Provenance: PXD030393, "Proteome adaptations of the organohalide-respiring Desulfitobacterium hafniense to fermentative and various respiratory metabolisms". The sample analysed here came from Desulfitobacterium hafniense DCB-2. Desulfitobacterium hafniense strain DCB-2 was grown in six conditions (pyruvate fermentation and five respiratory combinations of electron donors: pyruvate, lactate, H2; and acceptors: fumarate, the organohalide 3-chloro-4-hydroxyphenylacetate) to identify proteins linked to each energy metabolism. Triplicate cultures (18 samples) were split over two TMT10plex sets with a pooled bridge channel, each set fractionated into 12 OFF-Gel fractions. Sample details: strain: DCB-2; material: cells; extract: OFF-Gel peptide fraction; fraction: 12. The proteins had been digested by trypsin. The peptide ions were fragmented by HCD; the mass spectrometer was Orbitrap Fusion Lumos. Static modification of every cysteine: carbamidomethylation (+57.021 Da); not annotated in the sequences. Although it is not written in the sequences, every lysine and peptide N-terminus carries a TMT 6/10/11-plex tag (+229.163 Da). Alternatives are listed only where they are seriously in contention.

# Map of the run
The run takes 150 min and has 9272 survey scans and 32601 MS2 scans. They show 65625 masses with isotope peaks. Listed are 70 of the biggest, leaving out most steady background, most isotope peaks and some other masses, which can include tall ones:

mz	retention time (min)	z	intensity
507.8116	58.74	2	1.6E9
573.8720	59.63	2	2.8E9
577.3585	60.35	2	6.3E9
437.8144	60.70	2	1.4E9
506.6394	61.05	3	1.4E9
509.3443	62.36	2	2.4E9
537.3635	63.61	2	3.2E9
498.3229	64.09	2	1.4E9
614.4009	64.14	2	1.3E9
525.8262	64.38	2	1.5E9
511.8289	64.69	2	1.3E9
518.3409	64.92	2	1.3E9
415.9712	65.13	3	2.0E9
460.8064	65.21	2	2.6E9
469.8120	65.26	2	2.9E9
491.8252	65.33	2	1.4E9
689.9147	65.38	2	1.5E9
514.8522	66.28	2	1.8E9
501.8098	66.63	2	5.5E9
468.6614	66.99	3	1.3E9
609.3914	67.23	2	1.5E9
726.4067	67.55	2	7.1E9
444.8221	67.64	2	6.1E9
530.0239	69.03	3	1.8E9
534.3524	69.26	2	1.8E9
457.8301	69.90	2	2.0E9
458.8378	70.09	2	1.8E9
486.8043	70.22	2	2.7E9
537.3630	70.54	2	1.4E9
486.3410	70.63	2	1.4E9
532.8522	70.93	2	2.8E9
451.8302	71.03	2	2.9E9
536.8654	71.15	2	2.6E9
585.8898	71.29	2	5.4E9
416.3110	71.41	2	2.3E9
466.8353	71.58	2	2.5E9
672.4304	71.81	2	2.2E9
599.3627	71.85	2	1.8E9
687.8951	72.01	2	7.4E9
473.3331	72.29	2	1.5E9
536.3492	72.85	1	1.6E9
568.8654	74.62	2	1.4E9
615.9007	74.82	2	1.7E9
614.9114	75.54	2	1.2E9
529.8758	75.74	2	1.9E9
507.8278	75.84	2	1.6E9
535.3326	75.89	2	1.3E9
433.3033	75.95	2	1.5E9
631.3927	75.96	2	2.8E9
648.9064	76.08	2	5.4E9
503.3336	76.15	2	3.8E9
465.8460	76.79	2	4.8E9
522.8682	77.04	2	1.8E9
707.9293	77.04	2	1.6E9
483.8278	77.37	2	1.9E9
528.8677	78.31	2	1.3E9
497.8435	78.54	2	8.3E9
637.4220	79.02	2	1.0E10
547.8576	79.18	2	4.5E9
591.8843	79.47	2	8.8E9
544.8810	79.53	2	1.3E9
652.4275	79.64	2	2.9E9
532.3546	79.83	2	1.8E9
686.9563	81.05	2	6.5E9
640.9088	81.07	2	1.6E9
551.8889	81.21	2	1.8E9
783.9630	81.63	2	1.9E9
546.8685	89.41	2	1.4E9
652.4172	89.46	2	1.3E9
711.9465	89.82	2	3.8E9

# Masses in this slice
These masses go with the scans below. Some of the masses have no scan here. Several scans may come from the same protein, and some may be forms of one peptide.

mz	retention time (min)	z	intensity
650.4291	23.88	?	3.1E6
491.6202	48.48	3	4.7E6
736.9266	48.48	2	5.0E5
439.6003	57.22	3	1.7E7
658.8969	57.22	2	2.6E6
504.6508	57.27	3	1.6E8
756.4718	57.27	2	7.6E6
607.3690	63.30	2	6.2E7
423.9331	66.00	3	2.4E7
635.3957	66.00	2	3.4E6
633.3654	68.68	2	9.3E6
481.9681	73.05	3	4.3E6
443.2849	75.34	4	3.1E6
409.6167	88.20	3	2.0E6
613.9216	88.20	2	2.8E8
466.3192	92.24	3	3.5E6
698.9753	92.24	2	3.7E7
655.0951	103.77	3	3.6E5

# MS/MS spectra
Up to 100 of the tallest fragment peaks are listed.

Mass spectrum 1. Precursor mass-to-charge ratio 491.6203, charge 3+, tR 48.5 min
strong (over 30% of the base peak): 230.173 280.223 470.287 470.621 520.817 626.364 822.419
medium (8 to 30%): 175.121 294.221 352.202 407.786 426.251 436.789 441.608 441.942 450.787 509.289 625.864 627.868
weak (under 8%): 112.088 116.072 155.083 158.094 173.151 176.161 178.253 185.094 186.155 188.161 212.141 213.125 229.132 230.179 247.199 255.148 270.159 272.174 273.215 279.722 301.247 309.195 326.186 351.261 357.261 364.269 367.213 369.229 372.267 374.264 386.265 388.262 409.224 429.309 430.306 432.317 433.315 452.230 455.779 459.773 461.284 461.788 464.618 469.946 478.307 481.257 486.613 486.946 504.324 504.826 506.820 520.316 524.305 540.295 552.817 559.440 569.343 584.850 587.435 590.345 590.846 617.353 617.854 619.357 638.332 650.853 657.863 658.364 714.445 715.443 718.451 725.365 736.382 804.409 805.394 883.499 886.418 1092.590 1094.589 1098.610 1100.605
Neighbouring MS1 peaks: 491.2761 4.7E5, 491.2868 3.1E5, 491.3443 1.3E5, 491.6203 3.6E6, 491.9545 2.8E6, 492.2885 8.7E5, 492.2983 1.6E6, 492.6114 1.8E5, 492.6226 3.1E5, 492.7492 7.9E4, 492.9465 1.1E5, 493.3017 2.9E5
Labelled peaks: 175.12 is y(1) | 272.17 is y(2) | 369.23 is y(3) | 426.25 is y(4) | 886.42 is y(8) | 587.44 is b(1) | 294.22 is b(1)^2 | 386.27 is b(3)^2 | 450.79 is b(4)^2 | 524.31 is b(5)^2 | 552.82 is b(6)^2 | 158.09 is y(1)-NH3 | 255.15 is y(2)-NH3 | 352.20 is y(3)-NH3 | 409.22 is y(4)-NH3 | 509.29 is y(5)-CH4SO | 638.33 is y(6)-CH4SO | 725.37 is y(7)-CH4SO | 822.42 is y(8)-CH4SO | 559.44 is a(1) | 470.29 is precursor-CH4SO^3 | 112.09 is R-NH3 immonium | 230.17 is intact tag | 470.62 is precursor-CH4SO^3 M+1
Peptide matches:
* KPSEM(ox)GPPR, probability 90%
Source protein: Transcriptional regulator, PadR-like family (Dhaf_2172, B8FSJ5)

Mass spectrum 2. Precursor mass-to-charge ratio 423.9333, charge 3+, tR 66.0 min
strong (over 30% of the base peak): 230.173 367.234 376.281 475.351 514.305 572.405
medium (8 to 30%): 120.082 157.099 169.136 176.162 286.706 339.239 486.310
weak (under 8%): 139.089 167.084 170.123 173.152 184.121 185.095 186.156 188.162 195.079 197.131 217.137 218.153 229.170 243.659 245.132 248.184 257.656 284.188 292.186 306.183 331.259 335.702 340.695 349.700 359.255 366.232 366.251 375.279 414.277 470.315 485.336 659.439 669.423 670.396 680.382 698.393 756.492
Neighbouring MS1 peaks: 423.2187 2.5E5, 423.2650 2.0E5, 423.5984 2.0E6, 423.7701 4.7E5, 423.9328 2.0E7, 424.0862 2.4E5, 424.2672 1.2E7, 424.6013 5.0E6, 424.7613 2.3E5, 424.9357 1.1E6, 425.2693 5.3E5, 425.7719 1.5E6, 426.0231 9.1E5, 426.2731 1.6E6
Labelled peaks: 376.28 is y(1) | 475.35 is y(2) | 572.41 is y(3) | 286.71 is y(3)^2 | 659.44 is y(4) | 756.49 is y(5) | 367.23 is b(1) | 184.12 is b(1)^2 | 514.31 is b(2) | 257.66 is b(2)^2 | 306.18 is b(3)^2 | 698.39 is b(4) | 349.70 is b(4)^2 | 359.26 is y(1)-NH3 | 680.38 is b(4)-H2O | 340.70 is b(4)-H2O^2 | 339.24 is a(1) | 486.31 is a(2) | 670.40 is a(4) | 157.10 is PS-CO internal | 167.08 is PS-H2O internal | 169.14 is PV-CO internal | 185.10 is PS internal | 197.13 is PV internal | 217.14 is FP-CO internal | 245.13 is FP internal | 120.08 is F immonium | 230.17 is intact tag
Peptide matches:
* HFPSPVK, probability 99%
Source protein: Uncharacterized protein (Dhaf_3031, B8FZZ3)

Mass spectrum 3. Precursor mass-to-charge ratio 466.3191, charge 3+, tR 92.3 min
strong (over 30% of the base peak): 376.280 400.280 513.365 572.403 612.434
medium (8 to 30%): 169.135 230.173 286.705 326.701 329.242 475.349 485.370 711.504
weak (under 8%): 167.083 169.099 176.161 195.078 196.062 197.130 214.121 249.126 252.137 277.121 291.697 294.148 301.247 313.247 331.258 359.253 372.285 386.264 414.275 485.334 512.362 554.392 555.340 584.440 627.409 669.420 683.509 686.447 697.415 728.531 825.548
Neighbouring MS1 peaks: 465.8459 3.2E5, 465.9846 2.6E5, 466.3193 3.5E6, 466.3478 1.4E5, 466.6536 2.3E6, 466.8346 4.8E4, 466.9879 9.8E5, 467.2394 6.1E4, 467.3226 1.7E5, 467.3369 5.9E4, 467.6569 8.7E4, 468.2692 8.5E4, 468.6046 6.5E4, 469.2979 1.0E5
Labelled peaks: 376.28 is y(1) | 475.35 is y(2) | 572.40 is y(3) | 286.71 is y(3)^2 | 686.45 is y(4) | 329.24 is b(1) | 400.28 is b(2) | 513.37 is b(3) | 612.43 is b(4) | 711.50 is b(5) | 825.55 is b(6) | 359.25 is y(1)-NH3 | 554.39 is y(3)-H2O | 669.42 is y(4)-NH3 | 301.25 is a(1) | 372.29 is a(2) | 485.37 is a(3) | 584.44 is a(4) | 683.51 is a(5) | 169.14 is PV-CO internal | 197.13 is PV internal | 214.12 is VN internal | 230.17 is intact tag
Peptide matches:
* VALVVNPVK, probability 99%
Source protein: Uncharacterized protein (Dhaf_3031, B8FZZ3)

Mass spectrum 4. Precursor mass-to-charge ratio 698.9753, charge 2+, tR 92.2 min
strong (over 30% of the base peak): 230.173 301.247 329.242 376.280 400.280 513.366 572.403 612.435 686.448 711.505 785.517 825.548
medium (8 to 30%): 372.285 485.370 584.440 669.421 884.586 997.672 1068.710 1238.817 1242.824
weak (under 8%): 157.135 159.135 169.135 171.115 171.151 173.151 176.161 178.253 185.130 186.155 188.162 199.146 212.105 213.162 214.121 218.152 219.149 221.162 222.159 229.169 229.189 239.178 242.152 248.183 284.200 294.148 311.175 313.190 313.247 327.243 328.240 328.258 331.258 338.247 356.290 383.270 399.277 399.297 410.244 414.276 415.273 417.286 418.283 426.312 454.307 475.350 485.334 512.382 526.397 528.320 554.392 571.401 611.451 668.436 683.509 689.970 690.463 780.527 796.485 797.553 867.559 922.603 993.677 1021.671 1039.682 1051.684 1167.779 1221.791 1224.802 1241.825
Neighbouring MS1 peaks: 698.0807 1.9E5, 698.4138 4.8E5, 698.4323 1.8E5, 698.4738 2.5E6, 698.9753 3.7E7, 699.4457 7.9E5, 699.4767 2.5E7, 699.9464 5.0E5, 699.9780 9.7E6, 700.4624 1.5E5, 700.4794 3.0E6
The same neutral mass as scan 3, at another charge and at about the same time. Shared peaks include that scan's b(3), b(4), b(5), b(6), y(1), y(2), y(3) and y(4).
Labelled peaks: 376.28 is y(1) | 475.35 is y(2) | 572.40 is y(3) | 686.45 is y(4) | 785.52 is y(5) | 884.59 is y(6) | 997.67 is y(7) | 1068.71 is y(8) | 329.24 is b(1) | 400.28 is b(2) | 513.37 is b(3) | 612.44 is b(4) | 711.51 is b(5) | 825.55 is b(6) | 922.60 is b(7) | 1021.67 is b(8) | 554.39 is y(3)-H2O | 668.44 is y(4)-H2O | 669.42 is y(4)-NH3 | 867.56 is y(6)-NH3 | 1051.68 is y(8)-NH3 | 301.25 is a(1) | 372.29 is a(2) | 485.37 is a(3) | 584.44 is a(4) | 683.51 is a(5) | 797.55 is a(6) | 993.68 is a(8) | 689.97 is precursor-H2O^2 | 690.46 is precursor-NH3^2 | 157.14 is AL-CO internal | 171.15 is VV-CO internal | 185.13 is AL internal | 199.15 is VV internal | 212.11 is NP internal | 213.16 is LV internal | 214.12 is VN internal | 284.20 is ALV internal | 311.18 is VNP internal | 313.19 is VVN internal | 383.27 is ALVV internal | 410.24 is VVNP internal | 230.17 is intact tag
Peptide matches:
* VALVVNPVK, probability 99%
Source protein: Uncharacterized protein (Dhaf_3031, B8FZZ3)

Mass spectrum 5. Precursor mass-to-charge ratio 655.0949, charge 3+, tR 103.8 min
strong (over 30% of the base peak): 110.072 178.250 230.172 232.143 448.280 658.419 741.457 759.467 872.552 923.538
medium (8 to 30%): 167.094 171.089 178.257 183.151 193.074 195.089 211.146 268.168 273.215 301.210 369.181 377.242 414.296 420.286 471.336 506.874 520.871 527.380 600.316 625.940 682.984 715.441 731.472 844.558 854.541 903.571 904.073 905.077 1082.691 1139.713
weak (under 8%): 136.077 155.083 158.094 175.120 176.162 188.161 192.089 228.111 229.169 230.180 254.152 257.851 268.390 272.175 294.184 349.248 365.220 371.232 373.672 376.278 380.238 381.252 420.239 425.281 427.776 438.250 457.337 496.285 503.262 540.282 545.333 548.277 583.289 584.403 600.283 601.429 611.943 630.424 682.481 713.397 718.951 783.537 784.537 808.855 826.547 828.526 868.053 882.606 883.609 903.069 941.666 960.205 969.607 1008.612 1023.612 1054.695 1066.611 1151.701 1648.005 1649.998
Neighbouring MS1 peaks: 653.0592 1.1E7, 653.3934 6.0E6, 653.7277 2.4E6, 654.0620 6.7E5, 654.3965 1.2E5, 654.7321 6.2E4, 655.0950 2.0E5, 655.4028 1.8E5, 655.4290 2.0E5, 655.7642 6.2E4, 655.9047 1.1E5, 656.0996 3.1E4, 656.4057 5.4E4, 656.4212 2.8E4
Labelled peaks: 175.12 is y(1) | 232.14 is y(2) | 503.26 is y(5) | 600.32 is y(6) | 713.40 is y(7) | 923.54 is y(9) | 718.95 is y(12)^2 | 301.21 is b(1) | 414.30 is b(2) | 527.38 is b(3) | 584.40 is b(4) | 941.67 is b(5) | 471.34 is b(5)^2 | 520.87 is b(6)^2 | 625.94 is b(8)^2 | 682.48 is b(9)^2 | 158.09 is y(1)-NH3 | 583.29 is y(6)-NH3 | 273.22 is a(1) | 230.17 is intact tag
Peptide matches:
* ALIGKVPLLPGVDGR, probability 99%
Source protein: Tryptophan--tRNA ligase (Dhaf_3426, B8FPL2)

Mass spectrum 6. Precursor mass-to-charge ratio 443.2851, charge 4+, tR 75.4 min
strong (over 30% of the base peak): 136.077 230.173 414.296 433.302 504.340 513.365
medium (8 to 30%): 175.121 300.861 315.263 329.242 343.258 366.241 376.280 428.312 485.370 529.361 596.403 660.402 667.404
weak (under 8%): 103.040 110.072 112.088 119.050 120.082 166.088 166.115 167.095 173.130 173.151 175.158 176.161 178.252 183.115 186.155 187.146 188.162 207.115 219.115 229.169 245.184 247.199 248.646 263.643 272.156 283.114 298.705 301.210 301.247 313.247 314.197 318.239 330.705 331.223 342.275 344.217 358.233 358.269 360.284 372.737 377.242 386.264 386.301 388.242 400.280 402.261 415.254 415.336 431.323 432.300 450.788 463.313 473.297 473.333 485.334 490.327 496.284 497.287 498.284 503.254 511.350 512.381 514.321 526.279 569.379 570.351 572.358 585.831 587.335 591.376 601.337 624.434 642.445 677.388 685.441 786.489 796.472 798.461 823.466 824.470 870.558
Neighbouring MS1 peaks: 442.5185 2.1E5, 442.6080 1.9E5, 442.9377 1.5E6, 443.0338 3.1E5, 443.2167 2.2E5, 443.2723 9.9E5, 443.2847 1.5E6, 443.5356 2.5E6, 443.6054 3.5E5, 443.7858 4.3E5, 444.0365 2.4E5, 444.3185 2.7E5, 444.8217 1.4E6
Labelled peaks: 175.12 is y(1) | 331.22 is y(2) | 166.12 is y(2)^2 | 272.16 is y(4)^2 | 450.79 is y(5)^2 | 300.86 is y(5)^3 | 329.24 is b(1) | 428.31 is b(2) | 529.36 is b(3) | 642.45 is b(4) | 870.56 is b(6) | 314.20 is y(2)-NH3 | 526.28 is y(4)-NH3 | 263.64 is y(4)-NH3^2 | 511.35 is b(3)-H2O | 624.43 is b(4)-H2O | 301.25 is a(1) | 112.09 is R-NH3 immonium | 230.17 is intact tag
Peptide matches:
* VVTLLDKPDRR, probability 90%
Source protein: Hypoxanthine phosphoribosyltransferase (Dhaf_1437, B8FNW6)

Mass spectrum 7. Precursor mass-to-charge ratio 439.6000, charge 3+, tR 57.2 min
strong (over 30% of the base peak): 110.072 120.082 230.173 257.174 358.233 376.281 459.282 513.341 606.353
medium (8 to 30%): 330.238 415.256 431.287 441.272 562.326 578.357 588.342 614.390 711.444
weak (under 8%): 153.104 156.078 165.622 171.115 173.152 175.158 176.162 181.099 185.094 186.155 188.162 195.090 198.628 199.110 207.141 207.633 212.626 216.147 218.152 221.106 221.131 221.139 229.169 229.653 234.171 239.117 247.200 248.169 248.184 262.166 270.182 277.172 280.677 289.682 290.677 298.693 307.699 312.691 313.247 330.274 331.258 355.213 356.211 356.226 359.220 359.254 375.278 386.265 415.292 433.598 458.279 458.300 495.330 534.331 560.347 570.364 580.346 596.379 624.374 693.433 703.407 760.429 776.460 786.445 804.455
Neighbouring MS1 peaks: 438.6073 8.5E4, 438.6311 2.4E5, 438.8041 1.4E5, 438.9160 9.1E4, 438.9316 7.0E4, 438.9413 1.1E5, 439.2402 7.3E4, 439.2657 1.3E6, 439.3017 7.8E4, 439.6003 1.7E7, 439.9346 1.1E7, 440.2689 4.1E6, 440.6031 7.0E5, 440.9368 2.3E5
Labelled peaks: 376.28 is y(1) | 513.34 is y(2) | 257.17 is y(2)^2 | 614.39 is y(3) | 307.70 is y(3)^2 | 711.44 is y(4) | 356.23 is y(4)^2 | 358.23 is b(1) | 459.28 is b(2) | 606.35 is b(3) | 703.41 is b(4) | 804.46 is b(5) | 359.25 is y(1)-NH3 | 495.33 is y(2)-H2O | 596.38 is y(3)-H2O | 298.69 is y(3)-H2O^2 | 693.43 is y(4)-H2O | 441.27 is b(2)-H2O | 588.34 is b(3)-H2O | 786.45 is b(5)-H2O | 330.24 is a(1) | 431.29 is a(2) | 578.36 is a(3) | 776.46 is a(5) | 433.60 is precursor-H2O^3 | 171.12 is PT-CO internal | 181.10 is PT-H2O internal | 199.11 is PT internal | 221.11 is TH-H2O internal | 239.12 is TH internal | 110.07 is H immonium | 120.08 is F immonium | 230.17 is intact tag
Peptide matches:
* QTFPTHK, probability 99%
Source protein: GCN5-related N-acetyltransferase (Dhaf_3046, B8G008)

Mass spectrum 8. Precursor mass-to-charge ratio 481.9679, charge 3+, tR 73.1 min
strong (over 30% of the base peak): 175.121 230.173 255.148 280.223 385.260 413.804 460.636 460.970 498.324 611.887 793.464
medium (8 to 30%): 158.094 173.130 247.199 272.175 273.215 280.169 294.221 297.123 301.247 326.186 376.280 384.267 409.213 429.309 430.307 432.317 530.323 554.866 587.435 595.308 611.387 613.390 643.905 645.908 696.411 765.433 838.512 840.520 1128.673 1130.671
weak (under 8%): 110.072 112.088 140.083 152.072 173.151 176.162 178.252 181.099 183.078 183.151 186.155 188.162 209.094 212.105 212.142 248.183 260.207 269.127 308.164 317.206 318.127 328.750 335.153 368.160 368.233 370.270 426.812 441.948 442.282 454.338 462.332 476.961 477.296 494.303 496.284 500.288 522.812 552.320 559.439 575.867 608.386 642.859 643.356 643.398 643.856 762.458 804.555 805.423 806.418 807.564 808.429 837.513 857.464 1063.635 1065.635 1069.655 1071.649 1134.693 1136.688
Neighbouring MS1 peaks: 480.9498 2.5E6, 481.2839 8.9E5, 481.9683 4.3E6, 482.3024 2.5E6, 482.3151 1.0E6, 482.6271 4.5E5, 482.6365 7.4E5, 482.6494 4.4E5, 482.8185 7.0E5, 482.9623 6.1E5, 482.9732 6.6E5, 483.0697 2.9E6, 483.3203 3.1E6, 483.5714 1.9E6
Labelled peaks: 175.12 is y(1) | 272.18 is y(2) | 385.26 is y(3) | 500.29 is y(4) | 857.46 is y(7) | 587.44 is b(1) | 294.22 is b(1)^2 | 530.32 is b(5)^2 | 158.09 is y(1)-NH3 | 255.15 is y(2)-NH3 | 368.23 is y(3)-NH3 | 696.41 is y(6)-CH4SO | 793.46 is y(7)-CH4SO | 559.44 is a(1) | 460.64 is precursor-CH4SO^3 | 112.09 is R-NH3 immonium | 230.17 is intact tag | 460.97 is precursor-CH4SO^3 M+1
Peptide matches:
* KPM(ox)IDLPR, probability 70%
Source protein: CRM domain-containing protein (Dhaf_4333, B8FUR8), if the peptide is right

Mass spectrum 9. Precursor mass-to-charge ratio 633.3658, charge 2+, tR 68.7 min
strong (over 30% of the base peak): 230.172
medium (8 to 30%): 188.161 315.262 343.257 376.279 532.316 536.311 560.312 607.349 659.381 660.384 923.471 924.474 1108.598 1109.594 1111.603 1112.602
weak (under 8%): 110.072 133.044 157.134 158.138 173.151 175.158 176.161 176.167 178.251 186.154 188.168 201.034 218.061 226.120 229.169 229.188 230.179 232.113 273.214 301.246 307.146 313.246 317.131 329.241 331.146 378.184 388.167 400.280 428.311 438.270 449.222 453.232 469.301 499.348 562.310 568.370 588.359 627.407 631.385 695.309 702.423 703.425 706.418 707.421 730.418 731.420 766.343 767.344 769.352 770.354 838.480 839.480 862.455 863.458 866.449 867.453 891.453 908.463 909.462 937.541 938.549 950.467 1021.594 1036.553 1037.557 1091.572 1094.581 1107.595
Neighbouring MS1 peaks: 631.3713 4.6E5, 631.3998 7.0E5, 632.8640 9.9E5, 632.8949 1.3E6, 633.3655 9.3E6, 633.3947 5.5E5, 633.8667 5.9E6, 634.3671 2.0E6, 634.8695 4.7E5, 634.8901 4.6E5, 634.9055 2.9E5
Labelled peaks: 376.28 is y(1) | 536.31 is y(2) | 607.35 is y(3) | 706.42 is y(4) | 866.45 is y(5) | 923.47 is y(6) | 343.26 is b(1) | 400.28 is b(2) | 560.31 is b(3) | 659.38 is b(4) | 730.42 is b(5) | 315.26 is a(1) | 532.32 is a(3) | 631.39 is a(4) | 702.42 is a(5) | 317.13 is GCV internal | 331.15 is CVA internal | 388.17 is GCVA internal | 133.04 is C(cam) immonium | 230.17 is intact tag
Peptide matches:
* IGCVACK, probability 99%
Source protein: Tryptophan--tRNA ligase (Dhaf_3426, B8FPL2)

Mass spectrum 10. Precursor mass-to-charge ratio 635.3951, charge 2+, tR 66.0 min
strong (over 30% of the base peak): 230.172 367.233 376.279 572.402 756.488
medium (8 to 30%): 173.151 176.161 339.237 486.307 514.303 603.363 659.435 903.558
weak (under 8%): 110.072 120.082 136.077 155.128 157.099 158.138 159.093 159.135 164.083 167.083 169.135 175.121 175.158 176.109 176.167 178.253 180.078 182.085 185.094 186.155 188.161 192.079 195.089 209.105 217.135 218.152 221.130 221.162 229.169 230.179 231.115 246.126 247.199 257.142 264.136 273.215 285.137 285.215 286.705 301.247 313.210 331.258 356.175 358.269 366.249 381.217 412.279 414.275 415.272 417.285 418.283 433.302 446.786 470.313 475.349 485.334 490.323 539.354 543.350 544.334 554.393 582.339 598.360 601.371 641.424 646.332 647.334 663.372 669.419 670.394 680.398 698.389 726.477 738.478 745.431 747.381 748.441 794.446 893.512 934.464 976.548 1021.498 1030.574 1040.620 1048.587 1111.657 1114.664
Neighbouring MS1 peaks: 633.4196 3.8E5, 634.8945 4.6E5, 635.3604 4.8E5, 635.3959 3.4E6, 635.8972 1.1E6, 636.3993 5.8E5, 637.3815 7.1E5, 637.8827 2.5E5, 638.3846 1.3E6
The same neutral mass as scan 2, in a different charge state and at about the same time. The peaks in common include that scan's b(1), b(2), b(4), y(1), y(2), y(3), y(4) and y(5).
Labelled peaks: 376.28 is y(1) | 475.35 is y(2) | 572.40 is y(3) | 659.44 is y(4) | 756.49 is y(5) | 903.56 is y(6) | 367.23 is b(1) | 514.30 is b(2) | 698.39 is b(4) | 358.27 is y(1)-H2O | 554.39 is y(3)-H2O | 641.42 is y(4)-H2O | 738.48 is y(5)-H2O | 339.24 is a(1) | 486.31 is a(2) | 670.39 is a(4) | 157.10 is PS-CO internal | 167.08 is PS-H2O internal | 185.09 is PS internal | 381.22 is PSPV internal | 110.07 is H immonium | 120.08 is F immonium | 230.17 is intact tag
Peptide matches:
* HFPSPVK, probability 99%
Source protein: Uncharacterized protein (Dhaf_3031, B8FZZ3)

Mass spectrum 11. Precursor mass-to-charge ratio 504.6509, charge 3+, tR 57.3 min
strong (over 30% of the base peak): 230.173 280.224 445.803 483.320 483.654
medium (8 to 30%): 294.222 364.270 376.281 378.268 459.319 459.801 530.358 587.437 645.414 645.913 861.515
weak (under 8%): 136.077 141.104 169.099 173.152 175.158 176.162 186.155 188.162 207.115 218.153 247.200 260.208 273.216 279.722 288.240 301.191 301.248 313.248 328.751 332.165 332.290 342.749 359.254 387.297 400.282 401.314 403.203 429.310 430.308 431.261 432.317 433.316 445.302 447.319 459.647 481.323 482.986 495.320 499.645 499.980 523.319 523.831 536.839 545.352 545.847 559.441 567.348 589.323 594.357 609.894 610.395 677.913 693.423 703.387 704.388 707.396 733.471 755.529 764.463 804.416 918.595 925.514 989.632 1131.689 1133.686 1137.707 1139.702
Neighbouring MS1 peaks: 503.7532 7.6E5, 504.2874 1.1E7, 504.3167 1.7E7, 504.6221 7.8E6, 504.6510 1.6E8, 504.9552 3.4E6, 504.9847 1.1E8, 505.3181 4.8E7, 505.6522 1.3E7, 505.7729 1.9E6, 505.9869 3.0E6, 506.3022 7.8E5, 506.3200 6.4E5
Labelled peaks: 376.28 is y(1) | 523.32 is y(2) | 594.36 is y(3) | 925.51 is y(6) | 587.44 is b(1) | 294.22 is b(1)^2 | 342.75 is b(2)^2 | 755.53 is b(3) | 378.27 is b(3)^2 | 918.60 is b(4) | 459.80 is b(4)^2 | 989.63 is b(5) | 495.32 is b(5)^2 | 359.25 is y(1)-NH3 | 459.32 is y(2)-CH4SO | 530.36 is y(3)-CH4SO | 693.42 is y(4)-CH4SO | 764.46 is y(5)-CH4SO | 861.52 is y(6)-CH4SO | 559.44 is a(1) | 483.32 is precursor-CH4SO^3 | 136.08 is Y immonium | 230.17 is intact tag | 483.65 is precursor-CH4SO^3 M+1
Peptide matches:
* KPAYAM(ox)K, probability 90%
Source protein: Fructose-1,6-bisphosphatase (Dhaf_4837, B8FZ80)

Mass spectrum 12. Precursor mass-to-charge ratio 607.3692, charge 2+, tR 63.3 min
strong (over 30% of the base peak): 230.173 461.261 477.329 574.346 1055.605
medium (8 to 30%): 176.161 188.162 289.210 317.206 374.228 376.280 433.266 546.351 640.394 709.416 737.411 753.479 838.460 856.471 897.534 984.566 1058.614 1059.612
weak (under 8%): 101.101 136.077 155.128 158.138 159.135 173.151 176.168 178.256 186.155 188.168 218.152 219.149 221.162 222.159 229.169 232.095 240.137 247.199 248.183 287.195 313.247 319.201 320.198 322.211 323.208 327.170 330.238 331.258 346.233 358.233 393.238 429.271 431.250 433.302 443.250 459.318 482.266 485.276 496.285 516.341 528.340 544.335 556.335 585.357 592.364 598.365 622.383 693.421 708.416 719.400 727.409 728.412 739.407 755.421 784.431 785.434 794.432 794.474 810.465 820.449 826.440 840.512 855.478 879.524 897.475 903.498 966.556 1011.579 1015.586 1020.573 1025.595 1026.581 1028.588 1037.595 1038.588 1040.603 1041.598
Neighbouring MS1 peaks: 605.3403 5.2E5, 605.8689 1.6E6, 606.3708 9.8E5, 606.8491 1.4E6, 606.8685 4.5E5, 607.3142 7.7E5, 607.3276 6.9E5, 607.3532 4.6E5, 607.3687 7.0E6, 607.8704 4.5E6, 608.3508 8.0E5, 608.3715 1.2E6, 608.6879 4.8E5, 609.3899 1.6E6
Labelled peaks: 376.28 is y(1) | 477.33 is y(2) | 640.39 is y(3) | 753.48 is y(4) | 840.51 is y(5) | 897.53 is y(6) | 317.21 is b(1) | 374.23 is b(2) | 461.26 is b(3) | 574.35 is b(4) | 737.41 is b(5) | 838.46 is b(6) | 459.32 is y(2)-H2O | 622.38 is y(3)-H2O | 879.52 is y(6)-H2O | 443.25 is b(3)-H2O | 556.34 is b(4)-H2O | 719.40 is b(5)-H2O | 820.45 is b(6)-H2O | 289.21 is a(1) | 346.23 is a(2) | 433.27 is a(3) | 546.35 is a(4) | 709.42 is a(5) | 810.47 is a(6) | 598.37 is precursor-H2O^2 | 136.08 is Y immonium | 230.17 is intact tag
Peptide matches:
* SGSLYTK, probability 99%
Source protein: Uncharacterized protein (Dhaf_3031, B8FZZ3)

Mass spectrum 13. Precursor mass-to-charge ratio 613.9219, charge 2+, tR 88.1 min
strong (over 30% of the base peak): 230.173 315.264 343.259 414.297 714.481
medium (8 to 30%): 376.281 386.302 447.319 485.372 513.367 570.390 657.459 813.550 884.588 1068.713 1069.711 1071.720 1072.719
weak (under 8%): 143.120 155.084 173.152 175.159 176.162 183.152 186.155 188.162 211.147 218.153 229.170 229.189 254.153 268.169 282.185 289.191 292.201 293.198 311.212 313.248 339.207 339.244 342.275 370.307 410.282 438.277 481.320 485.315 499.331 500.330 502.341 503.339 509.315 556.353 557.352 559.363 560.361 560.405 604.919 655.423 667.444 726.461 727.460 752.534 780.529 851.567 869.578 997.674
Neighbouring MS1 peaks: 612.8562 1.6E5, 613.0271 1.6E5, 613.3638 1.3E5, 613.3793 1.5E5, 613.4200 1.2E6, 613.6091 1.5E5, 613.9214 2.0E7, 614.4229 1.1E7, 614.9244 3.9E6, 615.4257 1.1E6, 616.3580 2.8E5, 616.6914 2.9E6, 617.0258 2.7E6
Labelled peaks: 376.28 is y(1) | 447.32 is y(2) | 560.41 is y(3) | 657.46 is y(4) | 714.48 is y(5) | 813.55 is y(6) | 884.59 is y(7) | 343.26 is b(1) | 414.30 is b(2) | 513.37 is b(3) | 570.39 is b(4) | 667.44 is b(5) | 780.53 is b(6) | 851.57 is b(7) | 315.26 is a(1) | 386.30 is a(2) | 485.37 is a(3) | 752.53 is a(6) | 604.92 is precursor-H2O^2 | 155.08 is GP internal | 183.15 is PL-CO internal | 211.15 is PL internal | 254.15 is VGP internal | 268.17 is GPL internal | 282.19 is PLA internal | 339.21 is GPLA internal | 230.17 is intact tag
Peptide matches:
* IAVGPLAK, probability 99%
Source protein: Fructose-1,6-bisphosphatase (Dhaf_4837, B8FZ80)

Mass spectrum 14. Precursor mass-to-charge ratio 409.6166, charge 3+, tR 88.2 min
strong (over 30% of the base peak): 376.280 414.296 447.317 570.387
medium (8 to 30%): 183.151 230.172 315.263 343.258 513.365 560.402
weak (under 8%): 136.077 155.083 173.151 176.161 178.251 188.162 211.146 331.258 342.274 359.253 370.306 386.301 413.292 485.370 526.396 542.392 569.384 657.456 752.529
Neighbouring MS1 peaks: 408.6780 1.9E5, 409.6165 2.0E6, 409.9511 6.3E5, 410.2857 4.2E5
Same neutral mass as scan 13, at another charge and at about the same time. The peaks in common include scan 13's b(1), b(2), b(3), b(4), y(1), y(2), y(3) and y(4).
Labelled peaks: 376.28 is y(1) | 447.32 is y(2) | 560.40 is y(3) | 657.46 is y(4) | 343.26 is b(1) | 414.30 is b(2) | 513.37 is b(3) | 570.39 is b(4) | 359.25 is y(1)-NH3 | 542.39 is y(3)-H2O | 315.26 is a(1) | 386.30 is a(2) | 485.37 is a(3) | 155.08 is GP internal | 183.15 is PL-CO internal | 211.15 is PL internal | 230.17 is intact tag
Peptide matches:
* IAVGPLAK, probability 99%
Source protein: Fructose-1,6-bisphosphatase (Dhaf_4837, B8FZ80)

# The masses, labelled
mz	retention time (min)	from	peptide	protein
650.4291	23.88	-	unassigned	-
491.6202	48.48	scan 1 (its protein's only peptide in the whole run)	KPSEM(ox)GPPR	Transcriptional regulator, PadR-like family (B8FSJ5) (rests on one peptide)
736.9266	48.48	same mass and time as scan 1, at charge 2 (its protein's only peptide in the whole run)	KPSEM(ox)GPPR	Transcriptional regulator, PadR-like family (B8FSJ5) (rests on one peptide)
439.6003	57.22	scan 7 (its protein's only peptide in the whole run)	QTFPTHK	GCN5-related N-acetyltransferase (B8G008) (rests on one peptide)
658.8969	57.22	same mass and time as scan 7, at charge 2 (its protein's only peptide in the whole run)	QTFPTHK	GCN5-related N-acetyltransferase (B8G008) (rests on one peptide)
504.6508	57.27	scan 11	KPAYAM(ox)K	Fructose-1,6-bisphosphatase (B8FZ80)
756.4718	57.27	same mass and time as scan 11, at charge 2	KPAYAM(ox)K	Fructose-1,6-bisphosphatase (B8FZ80)
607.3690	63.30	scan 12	SGSLYTK	Uncharacterized protein (B8FZZ3)
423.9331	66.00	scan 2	HFPSPVK	Uncharacterized protein (B8FZZ3)
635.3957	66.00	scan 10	HFPSPVK	Uncharacterized protein (B8FZZ3)
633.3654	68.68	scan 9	IGCVACK	Tryptophan--tRNA ligase (B8FPL2)
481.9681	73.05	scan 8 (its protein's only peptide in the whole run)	KPM(ox)IDLPR (uncertain)	CRM domain-containing protein (B8FUR8), if the peptide is right (rests on one peptide)
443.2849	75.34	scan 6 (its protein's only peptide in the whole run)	VVTLLDKPDRR	Hypoxanthine phosphoribosyltransferase (B8FNW6) (rests on one peptide)
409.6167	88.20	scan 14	IAVGPLAK	Fructose-1,6-bisphosphatase (B8FZ80)
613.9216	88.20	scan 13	IAVGPLAK	Fructose-1,6-bisphosphatase (B8FZ80)
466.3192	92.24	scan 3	VALVVNPVK	Uncharacterized protein (B8FZZ3)
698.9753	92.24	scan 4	VALVVNPVK	Uncharacterized protein (B8FZZ3)
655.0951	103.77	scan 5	ALIGKVPLLPGVDGR	Tryptophan--tRNA ligase (B8FPL2)

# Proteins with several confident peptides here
- Scans 2, 3, 4, 10 and 12: 3 peptides of Uncharacterized protein (Dhaf_3031, B8FZZ3). These scans cover residues 3-11, 68-74 and 199-205 of its 208 residues.
- Scans 5 and 9: 2 peptides of Tryptophan--tRNA ligase (Dhaf_3426, B8FPL2). These scans cover residues 181-195 and 264-270 of its 326 residues.
- Scans 11, 13 and 14: 2 peptides of Fructose-1,6-bisphosphatase (Dhaf_4837, B8FZ80). These scans cover residues 129-136 and 321-327 of its 330 residues.